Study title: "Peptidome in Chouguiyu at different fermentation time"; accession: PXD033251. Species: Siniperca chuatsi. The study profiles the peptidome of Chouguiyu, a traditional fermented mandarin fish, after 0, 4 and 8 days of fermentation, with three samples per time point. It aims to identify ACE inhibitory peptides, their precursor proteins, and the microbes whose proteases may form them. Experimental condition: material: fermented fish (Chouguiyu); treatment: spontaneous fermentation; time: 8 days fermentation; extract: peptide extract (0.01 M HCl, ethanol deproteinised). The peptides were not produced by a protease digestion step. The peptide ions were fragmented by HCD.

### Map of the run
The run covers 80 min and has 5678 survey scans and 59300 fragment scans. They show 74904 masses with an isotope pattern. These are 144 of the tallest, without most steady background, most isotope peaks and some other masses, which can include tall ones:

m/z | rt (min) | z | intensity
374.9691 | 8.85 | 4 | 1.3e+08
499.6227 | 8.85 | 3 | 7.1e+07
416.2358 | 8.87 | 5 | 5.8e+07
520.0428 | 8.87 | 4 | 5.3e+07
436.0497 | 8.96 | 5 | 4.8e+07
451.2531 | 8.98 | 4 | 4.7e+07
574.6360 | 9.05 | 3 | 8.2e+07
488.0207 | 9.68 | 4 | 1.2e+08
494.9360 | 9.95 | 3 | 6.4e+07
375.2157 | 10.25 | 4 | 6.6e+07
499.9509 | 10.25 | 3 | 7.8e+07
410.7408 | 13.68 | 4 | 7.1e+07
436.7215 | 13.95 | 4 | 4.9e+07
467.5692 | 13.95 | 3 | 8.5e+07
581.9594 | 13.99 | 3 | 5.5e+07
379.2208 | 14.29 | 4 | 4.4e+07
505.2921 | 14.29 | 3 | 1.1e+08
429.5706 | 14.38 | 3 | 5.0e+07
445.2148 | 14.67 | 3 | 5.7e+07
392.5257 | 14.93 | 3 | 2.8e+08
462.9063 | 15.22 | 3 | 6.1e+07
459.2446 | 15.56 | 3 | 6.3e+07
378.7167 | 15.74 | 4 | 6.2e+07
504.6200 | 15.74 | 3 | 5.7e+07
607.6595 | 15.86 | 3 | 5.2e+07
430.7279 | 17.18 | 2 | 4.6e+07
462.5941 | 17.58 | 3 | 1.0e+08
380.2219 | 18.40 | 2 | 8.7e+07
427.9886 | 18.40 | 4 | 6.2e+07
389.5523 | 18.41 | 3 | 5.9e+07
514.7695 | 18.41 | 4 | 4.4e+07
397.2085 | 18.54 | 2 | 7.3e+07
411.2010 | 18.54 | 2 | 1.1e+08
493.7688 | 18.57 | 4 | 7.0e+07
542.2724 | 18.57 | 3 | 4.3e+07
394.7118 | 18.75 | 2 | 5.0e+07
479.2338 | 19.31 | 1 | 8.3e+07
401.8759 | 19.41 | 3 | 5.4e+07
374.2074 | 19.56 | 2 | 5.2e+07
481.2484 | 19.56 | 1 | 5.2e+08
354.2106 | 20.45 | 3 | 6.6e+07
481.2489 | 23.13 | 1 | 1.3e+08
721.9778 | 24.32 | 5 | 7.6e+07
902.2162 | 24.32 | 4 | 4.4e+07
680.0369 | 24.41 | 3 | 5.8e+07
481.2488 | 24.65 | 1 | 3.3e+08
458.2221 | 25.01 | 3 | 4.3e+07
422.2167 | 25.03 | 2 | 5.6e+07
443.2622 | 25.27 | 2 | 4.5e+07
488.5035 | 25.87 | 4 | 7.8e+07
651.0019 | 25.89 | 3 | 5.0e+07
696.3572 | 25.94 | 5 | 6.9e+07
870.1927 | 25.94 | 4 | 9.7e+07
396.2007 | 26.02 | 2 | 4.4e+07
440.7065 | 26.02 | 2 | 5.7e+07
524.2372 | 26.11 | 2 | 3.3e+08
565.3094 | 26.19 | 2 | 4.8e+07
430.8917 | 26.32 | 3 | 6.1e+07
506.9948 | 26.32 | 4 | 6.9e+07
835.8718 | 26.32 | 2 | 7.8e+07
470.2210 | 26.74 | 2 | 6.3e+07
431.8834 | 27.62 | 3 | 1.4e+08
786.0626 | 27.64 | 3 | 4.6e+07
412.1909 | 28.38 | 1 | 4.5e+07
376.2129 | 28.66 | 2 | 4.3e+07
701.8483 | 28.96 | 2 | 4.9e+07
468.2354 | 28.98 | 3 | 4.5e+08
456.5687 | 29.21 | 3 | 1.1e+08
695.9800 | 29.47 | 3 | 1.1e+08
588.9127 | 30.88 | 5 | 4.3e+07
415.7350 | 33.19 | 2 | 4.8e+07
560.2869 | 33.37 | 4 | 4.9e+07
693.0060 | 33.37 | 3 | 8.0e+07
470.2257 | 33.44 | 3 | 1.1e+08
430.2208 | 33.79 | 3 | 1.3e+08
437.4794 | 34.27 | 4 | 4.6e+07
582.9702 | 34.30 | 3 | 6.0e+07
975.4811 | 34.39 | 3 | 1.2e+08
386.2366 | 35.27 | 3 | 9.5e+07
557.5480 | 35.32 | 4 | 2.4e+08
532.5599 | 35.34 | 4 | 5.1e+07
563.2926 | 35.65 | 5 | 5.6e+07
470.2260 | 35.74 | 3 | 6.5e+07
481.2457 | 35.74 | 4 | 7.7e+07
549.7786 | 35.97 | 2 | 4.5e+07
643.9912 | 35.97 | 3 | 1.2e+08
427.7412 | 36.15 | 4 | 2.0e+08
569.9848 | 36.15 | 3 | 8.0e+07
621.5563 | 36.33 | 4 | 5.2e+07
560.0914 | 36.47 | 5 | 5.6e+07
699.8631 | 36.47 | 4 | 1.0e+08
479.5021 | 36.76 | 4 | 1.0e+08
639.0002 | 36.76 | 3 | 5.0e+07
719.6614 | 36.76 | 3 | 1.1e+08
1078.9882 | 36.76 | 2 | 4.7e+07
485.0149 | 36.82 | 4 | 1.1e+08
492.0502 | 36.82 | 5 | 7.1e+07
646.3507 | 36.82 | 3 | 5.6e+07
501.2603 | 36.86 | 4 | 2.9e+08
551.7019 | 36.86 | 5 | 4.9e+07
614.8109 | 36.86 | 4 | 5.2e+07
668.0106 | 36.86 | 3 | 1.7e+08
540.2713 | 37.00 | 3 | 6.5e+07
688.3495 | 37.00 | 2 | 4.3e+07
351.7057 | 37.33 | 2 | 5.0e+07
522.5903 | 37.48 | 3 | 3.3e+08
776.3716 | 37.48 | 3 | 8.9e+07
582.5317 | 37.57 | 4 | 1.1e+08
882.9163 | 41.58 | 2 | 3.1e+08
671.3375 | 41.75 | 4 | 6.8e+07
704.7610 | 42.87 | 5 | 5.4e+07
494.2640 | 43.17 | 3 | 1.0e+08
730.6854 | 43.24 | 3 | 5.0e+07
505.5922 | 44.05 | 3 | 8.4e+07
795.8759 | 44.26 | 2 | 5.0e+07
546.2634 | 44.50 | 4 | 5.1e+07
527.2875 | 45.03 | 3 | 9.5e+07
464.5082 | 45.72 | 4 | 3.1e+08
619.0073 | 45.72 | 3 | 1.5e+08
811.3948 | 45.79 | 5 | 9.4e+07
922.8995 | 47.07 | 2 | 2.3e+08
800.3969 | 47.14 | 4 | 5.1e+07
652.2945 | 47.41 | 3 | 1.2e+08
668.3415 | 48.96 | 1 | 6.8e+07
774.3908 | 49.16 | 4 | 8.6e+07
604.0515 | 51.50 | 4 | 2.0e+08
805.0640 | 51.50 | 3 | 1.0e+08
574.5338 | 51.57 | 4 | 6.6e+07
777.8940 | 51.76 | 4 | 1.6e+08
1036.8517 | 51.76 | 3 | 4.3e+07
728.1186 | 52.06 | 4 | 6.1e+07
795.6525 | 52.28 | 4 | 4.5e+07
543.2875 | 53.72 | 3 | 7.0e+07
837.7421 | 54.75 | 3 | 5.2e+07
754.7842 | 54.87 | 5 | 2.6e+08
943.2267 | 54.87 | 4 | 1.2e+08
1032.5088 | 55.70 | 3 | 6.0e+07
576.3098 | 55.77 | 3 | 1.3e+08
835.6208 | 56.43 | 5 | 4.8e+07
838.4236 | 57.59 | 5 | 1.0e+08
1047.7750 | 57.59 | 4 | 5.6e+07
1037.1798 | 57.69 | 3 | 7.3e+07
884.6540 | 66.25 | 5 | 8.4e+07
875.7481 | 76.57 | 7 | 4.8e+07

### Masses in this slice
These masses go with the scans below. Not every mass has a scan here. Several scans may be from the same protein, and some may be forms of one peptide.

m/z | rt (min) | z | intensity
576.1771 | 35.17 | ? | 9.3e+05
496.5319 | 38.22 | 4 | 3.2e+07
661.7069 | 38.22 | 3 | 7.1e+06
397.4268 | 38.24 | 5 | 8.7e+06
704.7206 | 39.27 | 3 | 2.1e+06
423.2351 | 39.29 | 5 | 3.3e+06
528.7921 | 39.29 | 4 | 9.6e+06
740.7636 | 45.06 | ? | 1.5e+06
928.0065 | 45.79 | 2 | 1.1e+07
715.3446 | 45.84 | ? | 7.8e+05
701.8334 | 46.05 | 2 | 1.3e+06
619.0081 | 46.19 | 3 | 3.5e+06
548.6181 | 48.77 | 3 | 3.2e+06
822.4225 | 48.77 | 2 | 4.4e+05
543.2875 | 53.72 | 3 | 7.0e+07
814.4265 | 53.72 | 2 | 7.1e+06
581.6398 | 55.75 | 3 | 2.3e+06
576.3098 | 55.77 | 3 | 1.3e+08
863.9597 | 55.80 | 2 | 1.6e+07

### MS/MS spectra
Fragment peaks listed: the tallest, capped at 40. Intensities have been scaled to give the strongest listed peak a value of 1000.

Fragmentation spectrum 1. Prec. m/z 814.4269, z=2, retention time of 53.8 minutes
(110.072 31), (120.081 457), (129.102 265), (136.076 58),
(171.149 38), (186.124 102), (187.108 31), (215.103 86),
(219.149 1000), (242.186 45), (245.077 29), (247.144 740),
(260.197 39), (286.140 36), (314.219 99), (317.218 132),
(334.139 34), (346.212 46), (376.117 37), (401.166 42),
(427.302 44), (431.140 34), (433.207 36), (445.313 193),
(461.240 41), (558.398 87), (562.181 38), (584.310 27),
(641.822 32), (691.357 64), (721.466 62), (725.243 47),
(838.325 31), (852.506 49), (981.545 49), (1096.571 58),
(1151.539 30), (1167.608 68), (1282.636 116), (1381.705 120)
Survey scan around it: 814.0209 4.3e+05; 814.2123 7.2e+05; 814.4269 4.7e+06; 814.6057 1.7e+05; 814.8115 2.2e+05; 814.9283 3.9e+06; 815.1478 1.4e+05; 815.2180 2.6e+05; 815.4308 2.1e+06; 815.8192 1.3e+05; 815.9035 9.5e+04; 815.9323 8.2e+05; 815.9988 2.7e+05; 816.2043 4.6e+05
Assignment: FVVDADEMYLKGKL [very strong]
From: Fast skeletal muscle myosin heavy chain isoform 3 (G0YU50, Siniperca chuatsi)
Annotated peaks:
260.197,y2
317.218,y3
445.313,y4
558.398,y5
721.466,y6
852.506,y7
981.545,y8
1096.571,y9
1167.608,y10
584.310,y10 2+
1282.636,y11
641.822,y11 2+
1381.705,y12
691.357,y12 2+
247.144,b2
346.212,b3
461.240,b4
242.186,y2-H2O
427.302,y4-H2O
219.149,a2
186.124,int(KG)
187.108,int(VD-CO)
215.103,int(VD)
245.077,int(DE)
286.140,int(VDA)
314.219,int(KGK)
376.117,int(DEM)
401.166,int(VDAD)
431.140,int(DADE)
120.081,immonium F
136.076,immonium Y

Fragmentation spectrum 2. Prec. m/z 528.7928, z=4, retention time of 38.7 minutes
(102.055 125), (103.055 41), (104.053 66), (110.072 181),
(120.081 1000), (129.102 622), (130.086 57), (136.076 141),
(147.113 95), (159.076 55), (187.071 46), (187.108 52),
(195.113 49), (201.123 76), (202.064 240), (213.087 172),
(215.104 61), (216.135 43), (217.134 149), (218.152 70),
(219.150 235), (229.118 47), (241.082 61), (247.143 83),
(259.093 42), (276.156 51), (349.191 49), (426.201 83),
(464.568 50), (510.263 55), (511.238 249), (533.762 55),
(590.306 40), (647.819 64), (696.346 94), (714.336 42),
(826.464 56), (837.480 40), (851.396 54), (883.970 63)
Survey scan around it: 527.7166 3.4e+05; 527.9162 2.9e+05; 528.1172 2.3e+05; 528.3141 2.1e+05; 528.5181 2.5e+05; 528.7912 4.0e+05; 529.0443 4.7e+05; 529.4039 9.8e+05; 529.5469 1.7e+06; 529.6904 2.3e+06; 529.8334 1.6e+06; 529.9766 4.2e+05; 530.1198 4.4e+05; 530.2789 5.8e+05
Relative to scan 1, the neutral mass is about 484.30 Da heavier. Shared peaks include that scan's b2. Moved by the same mass, divided by the ion's charge: that scan's y10 2+ to 826.464 (y14 2+ here), y11 2+ to 883.970 (y15 2+ here).
Assignment: FVVDADEMYLKGKLVKKE [weak]
From: Fast skeletal muscle myosin heavy chain isoform 3 (G0YU50, Siniperca chuatsi), if the peptide is right
Annotated peaks:
276.156,y2
826.464,y14 2+
883.970,y15 2+
247.143,b2
219.150,a2
102.055,immonium E
104.053,immonium M
120.081,immonium F
136.076,immonium Y

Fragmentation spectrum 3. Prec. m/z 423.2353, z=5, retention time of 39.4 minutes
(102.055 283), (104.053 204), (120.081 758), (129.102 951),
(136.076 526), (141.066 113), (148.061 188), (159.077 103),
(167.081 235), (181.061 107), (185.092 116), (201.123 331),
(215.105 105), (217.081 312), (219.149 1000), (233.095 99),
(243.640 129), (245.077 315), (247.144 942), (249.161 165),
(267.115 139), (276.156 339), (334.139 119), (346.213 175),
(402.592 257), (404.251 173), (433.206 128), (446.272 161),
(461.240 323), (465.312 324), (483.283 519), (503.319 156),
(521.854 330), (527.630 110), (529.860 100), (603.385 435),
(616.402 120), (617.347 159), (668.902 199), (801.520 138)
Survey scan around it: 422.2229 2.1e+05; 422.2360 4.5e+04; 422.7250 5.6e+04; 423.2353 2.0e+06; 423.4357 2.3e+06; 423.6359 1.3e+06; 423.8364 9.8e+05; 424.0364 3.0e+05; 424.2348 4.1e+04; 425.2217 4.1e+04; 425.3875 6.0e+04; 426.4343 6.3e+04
Relative to scan 1, the neutral mass is about 484.30 Da heavier. Recurring here: scan 1's b2, b3 and b4. Shifted by that mass: that scan's y3 to 801.520 (y7 here).
Assignment: FVVDADEMYLKGKLVKKE [very strong]
From: Fast skeletal muscle myosin heavy chain isoform 3 (G0YU50, Siniperca chuatsi)
Annotated peaks:
148.061,y1
276.156,y2
404.251,y3
503.319,y4
616.402,y5
801.520,y7
465.312,y8 2+
521.854,y9 2+
603.385,y10 2+
402.592,y10 3+
668.902,y11 2+
446.272,y11 3+
527.630,y13 3+
247.144,b2
346.213,b3
461.240,b4
219.149,a2
215.105,int(VD)
217.081,int(DE-CO)
245.077,int(DE)
102.055,immonium E
104.053,immonium M
120.081,immonium F
136.076,immonium Y

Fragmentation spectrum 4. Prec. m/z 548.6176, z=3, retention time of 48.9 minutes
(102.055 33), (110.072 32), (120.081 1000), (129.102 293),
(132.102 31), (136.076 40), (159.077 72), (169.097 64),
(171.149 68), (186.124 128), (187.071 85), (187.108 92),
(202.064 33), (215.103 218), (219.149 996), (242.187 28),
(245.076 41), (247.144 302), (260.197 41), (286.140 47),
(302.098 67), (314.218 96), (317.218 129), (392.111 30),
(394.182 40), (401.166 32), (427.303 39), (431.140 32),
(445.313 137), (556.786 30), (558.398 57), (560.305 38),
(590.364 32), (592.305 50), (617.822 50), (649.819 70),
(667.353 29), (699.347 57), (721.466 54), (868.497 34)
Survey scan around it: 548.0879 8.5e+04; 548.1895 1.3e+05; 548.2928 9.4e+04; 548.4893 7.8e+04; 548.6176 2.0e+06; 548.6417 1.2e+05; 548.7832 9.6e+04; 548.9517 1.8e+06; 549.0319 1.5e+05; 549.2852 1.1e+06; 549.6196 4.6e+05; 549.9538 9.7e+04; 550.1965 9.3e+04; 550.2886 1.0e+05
Relative to scan 1, this peptide measures about 15.99 Da heavier. Shared peaks include scan 1's b2, y2, y3, y4, y5 and y6. Moved by the same mass, divided by the ion's charge: scan 1's y7 to 868.497, y10 2+ to 592.305, y11 2+ to 649.819, y12 2+ to 699.347.
Assignment: FVVDADEM(ox)YLKGKL [very strong]
From: Fast skeletal muscle myosin heavy chain isoform 3 (G0YU50, Siniperca chuatsi)
Annotated peaks:
132.102,y1
260.197,y2
317.218,y3
445.313,y4
558.398,y5
721.466,y6
868.497,y7
556.786,y9 2+
592.305,y10 2+
649.819,y11 2+
699.347,y12 2+
247.144,b2
242.187,y2-H2O
427.303,y4-H2O
560.305,y10-CH4SO 2+
617.822,y11-CH4SO 2+
667.353,y12-CH4SO 2+
219.149,a2
159.077,int(DA-CO)
186.124,int(KG)
187.071,int(DA)
187.108,int(VD-CO)
215.103,int(VD)
245.076,int(DE)
286.140,int(VDA)
302.098,int(DAD)
314.218,int(KGK)
392.111,int(DEM(ox))
401.166,int(VDAD)
431.140,int(DADE)
102.055,immonium E
120.081,immonium F
136.076,immonium Y

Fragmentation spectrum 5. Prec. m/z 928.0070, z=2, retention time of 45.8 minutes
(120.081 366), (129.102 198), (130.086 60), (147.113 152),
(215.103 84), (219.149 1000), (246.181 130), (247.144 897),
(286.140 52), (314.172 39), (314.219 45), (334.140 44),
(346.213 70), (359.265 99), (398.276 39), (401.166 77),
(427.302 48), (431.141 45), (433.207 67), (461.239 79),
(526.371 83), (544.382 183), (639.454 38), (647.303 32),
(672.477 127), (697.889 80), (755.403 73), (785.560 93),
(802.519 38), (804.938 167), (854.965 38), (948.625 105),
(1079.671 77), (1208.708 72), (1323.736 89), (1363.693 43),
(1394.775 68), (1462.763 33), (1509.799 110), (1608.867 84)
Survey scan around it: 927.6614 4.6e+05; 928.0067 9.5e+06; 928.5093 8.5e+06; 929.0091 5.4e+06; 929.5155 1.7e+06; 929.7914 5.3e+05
Relative to scan 1, the neutral mass is about 227.16 Da heavier. Shared peaks include that scan's b2, b3 and b4. Moved by the same mass: scan 1's y3 to 544.382 (y5 here), y4 to 672.477 (y6 here), y5 to 785.560 (y7 here), y6 to 948.625 (y8 here), y7 to 1079.671 (y9 here).
Assignment: FVVDADEMYLKGKLVK [very strong]
From: Fast skeletal muscle myosin heavy chain isoform 3 (G0YU50, Siniperca chuatsi)
Annotated peaks:
147.113,y1
246.181,y2
359.265,y3
544.382,y5
672.477,y6
785.560,y7
948.625,y8
1079.671,y9
1208.708,y10
1323.736,y11
1394.775,y12
697.889,y12 2+
1509.799,y13
755.403,y13 2+
1608.867,y14
804.938,y14 2+
247.144,b2
346.213,b3
461.239,b4
647.303,b6
129.102,y1-H2O
130.086,y1-NH3
219.149,a2
215.103,int(VD)
286.140,int(VDA)
314.172,int(VVD)
314.219,int(KGK)
398.276,int(GKLV)
401.166,int(VDAD)
427.302,int(LKGK)
431.141,int(DADE)
120.081,immonium F

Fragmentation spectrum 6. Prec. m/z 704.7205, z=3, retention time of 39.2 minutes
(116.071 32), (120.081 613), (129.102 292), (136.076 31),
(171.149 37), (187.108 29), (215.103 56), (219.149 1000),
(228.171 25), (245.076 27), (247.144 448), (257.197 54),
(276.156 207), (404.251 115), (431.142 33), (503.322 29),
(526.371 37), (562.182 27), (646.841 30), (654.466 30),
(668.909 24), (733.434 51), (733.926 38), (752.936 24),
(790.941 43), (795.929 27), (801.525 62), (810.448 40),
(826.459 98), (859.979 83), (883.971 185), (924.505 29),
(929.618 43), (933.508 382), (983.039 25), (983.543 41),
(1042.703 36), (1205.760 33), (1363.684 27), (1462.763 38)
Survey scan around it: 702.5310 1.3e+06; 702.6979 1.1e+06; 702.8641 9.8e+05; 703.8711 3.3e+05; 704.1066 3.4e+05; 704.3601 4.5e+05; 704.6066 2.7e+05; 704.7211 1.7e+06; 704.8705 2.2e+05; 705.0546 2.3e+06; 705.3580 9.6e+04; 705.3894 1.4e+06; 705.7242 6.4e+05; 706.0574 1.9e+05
The same neutral mass as scan 3, at another charge and at about the same time. Recurring here: scan 3's b2, y2, y3, y4, y7 and y11 2+.
Assignment: FVVDADEMYLKGKLVKKE [very strong]
From: Fast skeletal muscle myosin heavy chain isoform 3 (G0YU50, Siniperca chuatsi)
Annotated peaks:
276.156,y2
404.251,y3
503.322,y4
801.525,y7
929.618,y8
1042.703,y9
1205.760,y10
668.909,y11 2+
733.434,y12 2+
790.941,y13 2+
826.459,y14 2+
883.971,y15 2+
933.508,y16 2+
247.144,b2
983.039,b17 2+
924.505,y16-H2O 2+
219.149,a2
187.108,int(VD-CO)
215.103,int(VD)
228.171,int(VK)
245.076,int(DE)
257.197,int(KK)
431.142,int(DADE)
120.081,immonium F
136.076,immonium Y
983.543,b17 2+ 13C

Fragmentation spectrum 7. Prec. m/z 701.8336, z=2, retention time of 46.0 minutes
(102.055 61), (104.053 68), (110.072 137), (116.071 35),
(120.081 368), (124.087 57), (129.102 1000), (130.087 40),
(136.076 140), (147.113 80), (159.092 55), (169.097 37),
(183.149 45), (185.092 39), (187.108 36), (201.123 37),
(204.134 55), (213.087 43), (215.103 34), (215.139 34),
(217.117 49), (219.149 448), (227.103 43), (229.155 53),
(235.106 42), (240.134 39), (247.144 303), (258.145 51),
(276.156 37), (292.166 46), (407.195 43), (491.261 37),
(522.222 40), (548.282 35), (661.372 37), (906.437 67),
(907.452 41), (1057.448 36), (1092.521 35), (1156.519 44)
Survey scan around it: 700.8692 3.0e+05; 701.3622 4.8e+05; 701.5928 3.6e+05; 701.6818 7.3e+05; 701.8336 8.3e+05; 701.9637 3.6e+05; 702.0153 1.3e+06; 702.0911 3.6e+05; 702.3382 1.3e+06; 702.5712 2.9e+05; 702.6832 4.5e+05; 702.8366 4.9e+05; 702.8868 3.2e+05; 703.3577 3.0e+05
Relative to scan 1, the neutral mass is about 225.19 Da lighter. Shared peaks include scan 1's b2. Shifted by that mass: scan 1's y11 to 1057.448 (y9 here), y12 to 1156.519 (y10 here).
Assignment: FVVDADEM(ox)YLKG [strong]
From: Fast skeletal muscle myosin heavy chain isoform 3 (G0YU50, Siniperca chuatsi)
Annotated peaks:
204.134,y2
1057.448,y9
1156.519,y10
247.144,b2
187.108,y2-NH3
1092.521,y10-CH4SO
219.149,a2
102.055,immonium E
104.053,immonium M
120.081,immonium F
136.076,immonium Y

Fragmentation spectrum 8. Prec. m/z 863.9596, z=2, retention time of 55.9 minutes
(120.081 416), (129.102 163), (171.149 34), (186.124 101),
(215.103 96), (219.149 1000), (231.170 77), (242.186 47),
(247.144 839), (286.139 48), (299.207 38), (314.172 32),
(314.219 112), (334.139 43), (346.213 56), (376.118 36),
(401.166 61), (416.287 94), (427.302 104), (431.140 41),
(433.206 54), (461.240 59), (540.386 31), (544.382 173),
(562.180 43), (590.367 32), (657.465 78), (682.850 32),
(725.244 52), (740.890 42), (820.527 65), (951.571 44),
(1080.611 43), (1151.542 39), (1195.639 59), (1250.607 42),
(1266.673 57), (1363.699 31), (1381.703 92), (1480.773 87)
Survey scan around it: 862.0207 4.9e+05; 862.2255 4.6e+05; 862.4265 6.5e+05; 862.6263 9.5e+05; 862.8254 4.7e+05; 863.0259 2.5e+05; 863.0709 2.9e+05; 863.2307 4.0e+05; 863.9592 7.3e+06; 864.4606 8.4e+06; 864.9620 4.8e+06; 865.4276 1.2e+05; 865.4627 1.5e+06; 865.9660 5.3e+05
Compared with scan 1, the neutral mass is about 99.07 Da heavier. The peaks in common include scan 1's b2, b3 and b4. Shifted by that mass: that scan's y3 to 416.287 (y4 here), y4 to 544.382 (y5 here), y5 to 657.465 (y6 here), y6 to 820.527 (y7 here), y7 to 951.571 (y8 here).
Assignment: FVVDADEMYLKGKLV [very strong]
From: Fast skeletal muscle myosin heavy chain isoform 3 (G0YU50, Siniperca chuatsi)
Annotated peaks:
231.170,y2
416.287,y4
544.382,y5
657.465,y6
820.527,y7
951.571,y8
1080.611,y9
1195.639,y10
1266.673,y11
1381.703,y12
1480.773,y13
740.890,y13 2+
247.144,b2
346.213,b3
461.240,b4
1363.699,y12-H2O
219.149,a2
186.124,int(KG)
215.103,int(VD)
242.186,int(LK)
286.139,int(VDA)
299.207,int(LKG)
314.172,int(VVD)
314.219,int(KGK)
376.118,int(DEM)
401.166,int(VDAD)
427.302,int(LKGK)
431.140,int(DADE)
120.081,immonium F

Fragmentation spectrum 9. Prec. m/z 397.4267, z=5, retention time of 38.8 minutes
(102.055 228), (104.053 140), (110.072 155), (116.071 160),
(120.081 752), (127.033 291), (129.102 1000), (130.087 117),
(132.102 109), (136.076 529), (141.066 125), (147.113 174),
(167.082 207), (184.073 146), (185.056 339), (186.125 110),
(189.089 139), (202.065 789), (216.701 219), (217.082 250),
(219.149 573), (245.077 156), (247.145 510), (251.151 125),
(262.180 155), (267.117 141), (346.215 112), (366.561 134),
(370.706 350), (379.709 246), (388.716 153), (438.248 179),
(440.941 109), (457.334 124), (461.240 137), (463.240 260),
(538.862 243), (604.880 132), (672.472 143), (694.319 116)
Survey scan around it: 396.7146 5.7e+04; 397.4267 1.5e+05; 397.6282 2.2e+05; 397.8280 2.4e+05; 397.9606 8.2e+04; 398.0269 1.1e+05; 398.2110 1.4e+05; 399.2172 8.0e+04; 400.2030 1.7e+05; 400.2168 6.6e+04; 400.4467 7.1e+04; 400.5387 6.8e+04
Against scan 5, this peptide measures about 128.10 Da heavier. The peaks in common include scan 5's b2, b3, b4 and y1. Shifted by that mass: scan 5's y5 to 672.472 (y6 here).
Assignment: FVVDADEMYLKGKLVKK [strong]
From: Fast skeletal muscle myosin heavy chain isoform 3 (G0YU50, Siniperca chuatsi)
Annotated peaks:
147.113,y1
672.472,y6
457.334,y8 2+
538.862,y9 2+
247.145,b2
346.215,b3
461.240,b4
129.102,y1-H2O
130.087,y1-NH3
219.149,a2
102.055,immonium E
104.053,immonium M
120.081,immonium F
136.076,immonium Y

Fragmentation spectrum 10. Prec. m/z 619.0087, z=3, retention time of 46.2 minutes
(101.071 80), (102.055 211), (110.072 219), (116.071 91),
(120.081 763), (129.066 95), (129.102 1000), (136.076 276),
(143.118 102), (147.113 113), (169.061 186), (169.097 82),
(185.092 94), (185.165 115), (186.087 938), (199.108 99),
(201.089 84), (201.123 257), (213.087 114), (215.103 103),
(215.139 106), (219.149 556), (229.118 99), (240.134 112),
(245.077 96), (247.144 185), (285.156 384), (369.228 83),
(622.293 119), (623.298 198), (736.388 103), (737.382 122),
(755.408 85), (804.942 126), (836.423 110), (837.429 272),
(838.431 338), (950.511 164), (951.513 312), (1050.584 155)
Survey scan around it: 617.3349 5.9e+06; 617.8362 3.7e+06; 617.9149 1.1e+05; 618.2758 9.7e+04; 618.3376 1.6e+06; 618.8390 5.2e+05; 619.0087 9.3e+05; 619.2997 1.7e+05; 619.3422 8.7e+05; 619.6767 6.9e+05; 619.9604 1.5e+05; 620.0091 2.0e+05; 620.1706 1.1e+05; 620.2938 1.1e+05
The same neutral mass as scan 5, in a different charge state and at about the same time. Shared peaks include that scan's b2, y1, y13 2+ and y14 2+.
Assignment: FVVDADEMYLKGKLVK [weak]
From: Fast skeletal muscle myosin heavy chain isoform 3 (G0YU50, Siniperca chuatsi), if the peptide is right
Annotated peaks:
147.113,y1
755.408,y13 2+
804.942,y14 2+
247.144,b2
129.102,y1-H2O
219.149,a2
102.055,immonium E
120.081,immonium F
136.076,immonium Y

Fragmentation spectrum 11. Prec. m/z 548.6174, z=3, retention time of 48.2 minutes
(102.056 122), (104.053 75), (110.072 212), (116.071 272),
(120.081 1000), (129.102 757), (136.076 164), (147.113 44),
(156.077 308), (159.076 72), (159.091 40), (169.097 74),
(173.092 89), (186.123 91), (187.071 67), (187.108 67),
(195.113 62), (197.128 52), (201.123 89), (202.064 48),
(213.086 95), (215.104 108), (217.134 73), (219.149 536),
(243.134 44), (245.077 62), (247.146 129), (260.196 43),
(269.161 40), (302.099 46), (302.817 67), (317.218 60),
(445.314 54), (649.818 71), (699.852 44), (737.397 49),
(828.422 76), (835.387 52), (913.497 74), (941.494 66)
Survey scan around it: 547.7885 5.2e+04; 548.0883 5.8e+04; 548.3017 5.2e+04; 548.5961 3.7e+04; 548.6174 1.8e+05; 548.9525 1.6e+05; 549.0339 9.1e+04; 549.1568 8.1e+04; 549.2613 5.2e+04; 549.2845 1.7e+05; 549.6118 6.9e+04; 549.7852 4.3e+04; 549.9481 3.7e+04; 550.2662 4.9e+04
Same precursor as scan 4. The peaks in common include scan 4's b2, y2, y3, y4 and y11 2+.
Assignment: FVVDADEM(ox)YLKGKL [strong]
From: Fast skeletal muscle myosin heavy chain isoform 3 (G0YU50, Siniperca chuatsi)
Annotated peaks:
260.196,y2
317.218,y3
445.314,y4
649.818,y11 2+
247.146,b2
219.149,a2
302.099,int(DAD)
102.056,immonium E
104.053,immonium M
120.081,immonium F
136.076,immonium Y

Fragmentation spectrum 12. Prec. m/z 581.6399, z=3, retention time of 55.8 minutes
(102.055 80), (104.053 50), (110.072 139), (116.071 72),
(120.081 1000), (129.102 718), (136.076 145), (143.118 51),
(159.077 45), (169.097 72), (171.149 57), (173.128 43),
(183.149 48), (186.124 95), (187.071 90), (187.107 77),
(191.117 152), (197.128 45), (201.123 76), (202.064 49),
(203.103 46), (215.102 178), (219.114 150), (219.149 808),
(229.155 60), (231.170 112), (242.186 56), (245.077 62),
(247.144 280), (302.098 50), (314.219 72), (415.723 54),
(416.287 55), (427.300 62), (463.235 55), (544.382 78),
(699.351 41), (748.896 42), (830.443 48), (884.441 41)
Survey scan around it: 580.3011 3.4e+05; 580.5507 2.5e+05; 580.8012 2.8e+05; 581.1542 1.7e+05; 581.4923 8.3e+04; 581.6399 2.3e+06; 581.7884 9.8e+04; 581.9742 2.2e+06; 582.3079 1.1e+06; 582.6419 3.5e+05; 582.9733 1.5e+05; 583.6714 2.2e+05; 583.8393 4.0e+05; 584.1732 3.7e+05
Compared with scan 8, this peptide measures about 15.99 Da heavier. The peaks in common include that scan's b2, y2, y4 and y5.
Assignment: FVVDADEM(ox)YLKGKLV [strong]
From: Fast skeletal muscle myosin heavy chain isoform 3 (G0YU50, Siniperca chuatsi)
Annotated peaks:
231.170,y2
416.287,y4
544.382,y5
699.351,y12 2+
247.144,b2
219.149,a2
159.077,int(DA-CO)
186.124,int(KG)
187.071,int(DA)
187.107,int(VD-CO)
215.102,int(VD)
242.186,int(LK)
245.077,int(DE)
302.098,int(DAD)
314.219,int(KGK)
427.300,int(LKGK)
102.055,immonium E
104.053,immonium M
120.081,immonium F
136.076,immonium Y

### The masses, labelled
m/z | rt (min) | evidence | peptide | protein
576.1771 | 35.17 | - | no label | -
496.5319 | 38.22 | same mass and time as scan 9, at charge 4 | FVVDADEMYLKGKLVKK | Fast skeletal muscle myosin heavy chain isoform 3 (G0YU50)
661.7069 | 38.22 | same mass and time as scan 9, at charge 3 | FVVDADEMYLKGKLVKK | Fast skeletal muscle myosin heavy chain isoform 3 (G0YU50)
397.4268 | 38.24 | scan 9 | FVVDADEMYLKGKLVKK | Fast skeletal muscle myosin heavy chain isoform 3 (G0YU50)
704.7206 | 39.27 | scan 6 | FVVDADEMYLKGKLVKKE | Fast skeletal muscle myosin heavy chain isoform 3 (G0YU50)
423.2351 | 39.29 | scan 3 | FVVDADEMYLKGKLVKKE | Fast skeletal muscle myosin heavy chain isoform 3 (G0YU50)
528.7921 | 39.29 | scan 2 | FVVDADEMYLKGKLVKKE (uncertain) | Fast skeletal muscle myosin heavy chain isoform 3 (G0YU50), if the peptide is right
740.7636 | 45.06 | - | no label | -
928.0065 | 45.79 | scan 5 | FVVDADEMYLKGKLVK | Fast skeletal muscle myosin heavy chain isoform 3 (G0YU50)
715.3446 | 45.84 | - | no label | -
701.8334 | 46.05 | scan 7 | FVVDADEM(ox)YLKG | Fast skeletal muscle myosin heavy chain isoform 3 (G0YU50)
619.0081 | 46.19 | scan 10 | FVVDADEMYLKGKLVK (uncertain) | Fast skeletal muscle myosin heavy chain isoform 3 (G0YU50), if the peptide is right
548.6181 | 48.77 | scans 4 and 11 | FVVDADEM(ox)YLKGKL | Fast skeletal muscle myosin heavy chain isoform 3 (G0YU50)
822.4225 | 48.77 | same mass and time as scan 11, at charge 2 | FVVDADEM(ox)YLKGKL | Fast skeletal muscle myosin heavy chain isoform 3 (G0YU50)
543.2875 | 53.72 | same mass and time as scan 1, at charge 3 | FVVDADEMYLKGKL | Fast skeletal muscle myosin heavy chain isoform 3 (G0YU50)
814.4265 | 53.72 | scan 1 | FVVDADEMYLKGKL | Fast skeletal muscle myosin heavy chain isoform 3 (G0YU50)
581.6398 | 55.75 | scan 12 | FVVDADEM(ox)YLKGKLV | Fast skeletal muscle myosin heavy chain isoform 3 (G0YU50)
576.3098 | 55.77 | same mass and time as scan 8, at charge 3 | FVVDADEMYLKGKLV | Fast skeletal muscle myosin heavy chain isoform 3 (G0YU50)
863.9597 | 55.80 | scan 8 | FVVDADEMYLKGKLV | Fast skeletal muscle myosin heavy chain isoform 3 (G0YU50)

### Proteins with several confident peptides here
- Scans 1, 3, 4, 5, 6, 7, 8, 9, 11 and 12: 6 peptides of Fast skeletal muscle myosin heavy chain isoform 3 (G0YU50, Siniperca chuatsi). These scans cover residues 39-56 of its 1937 residues. Scans 2 and 10 may belong here too.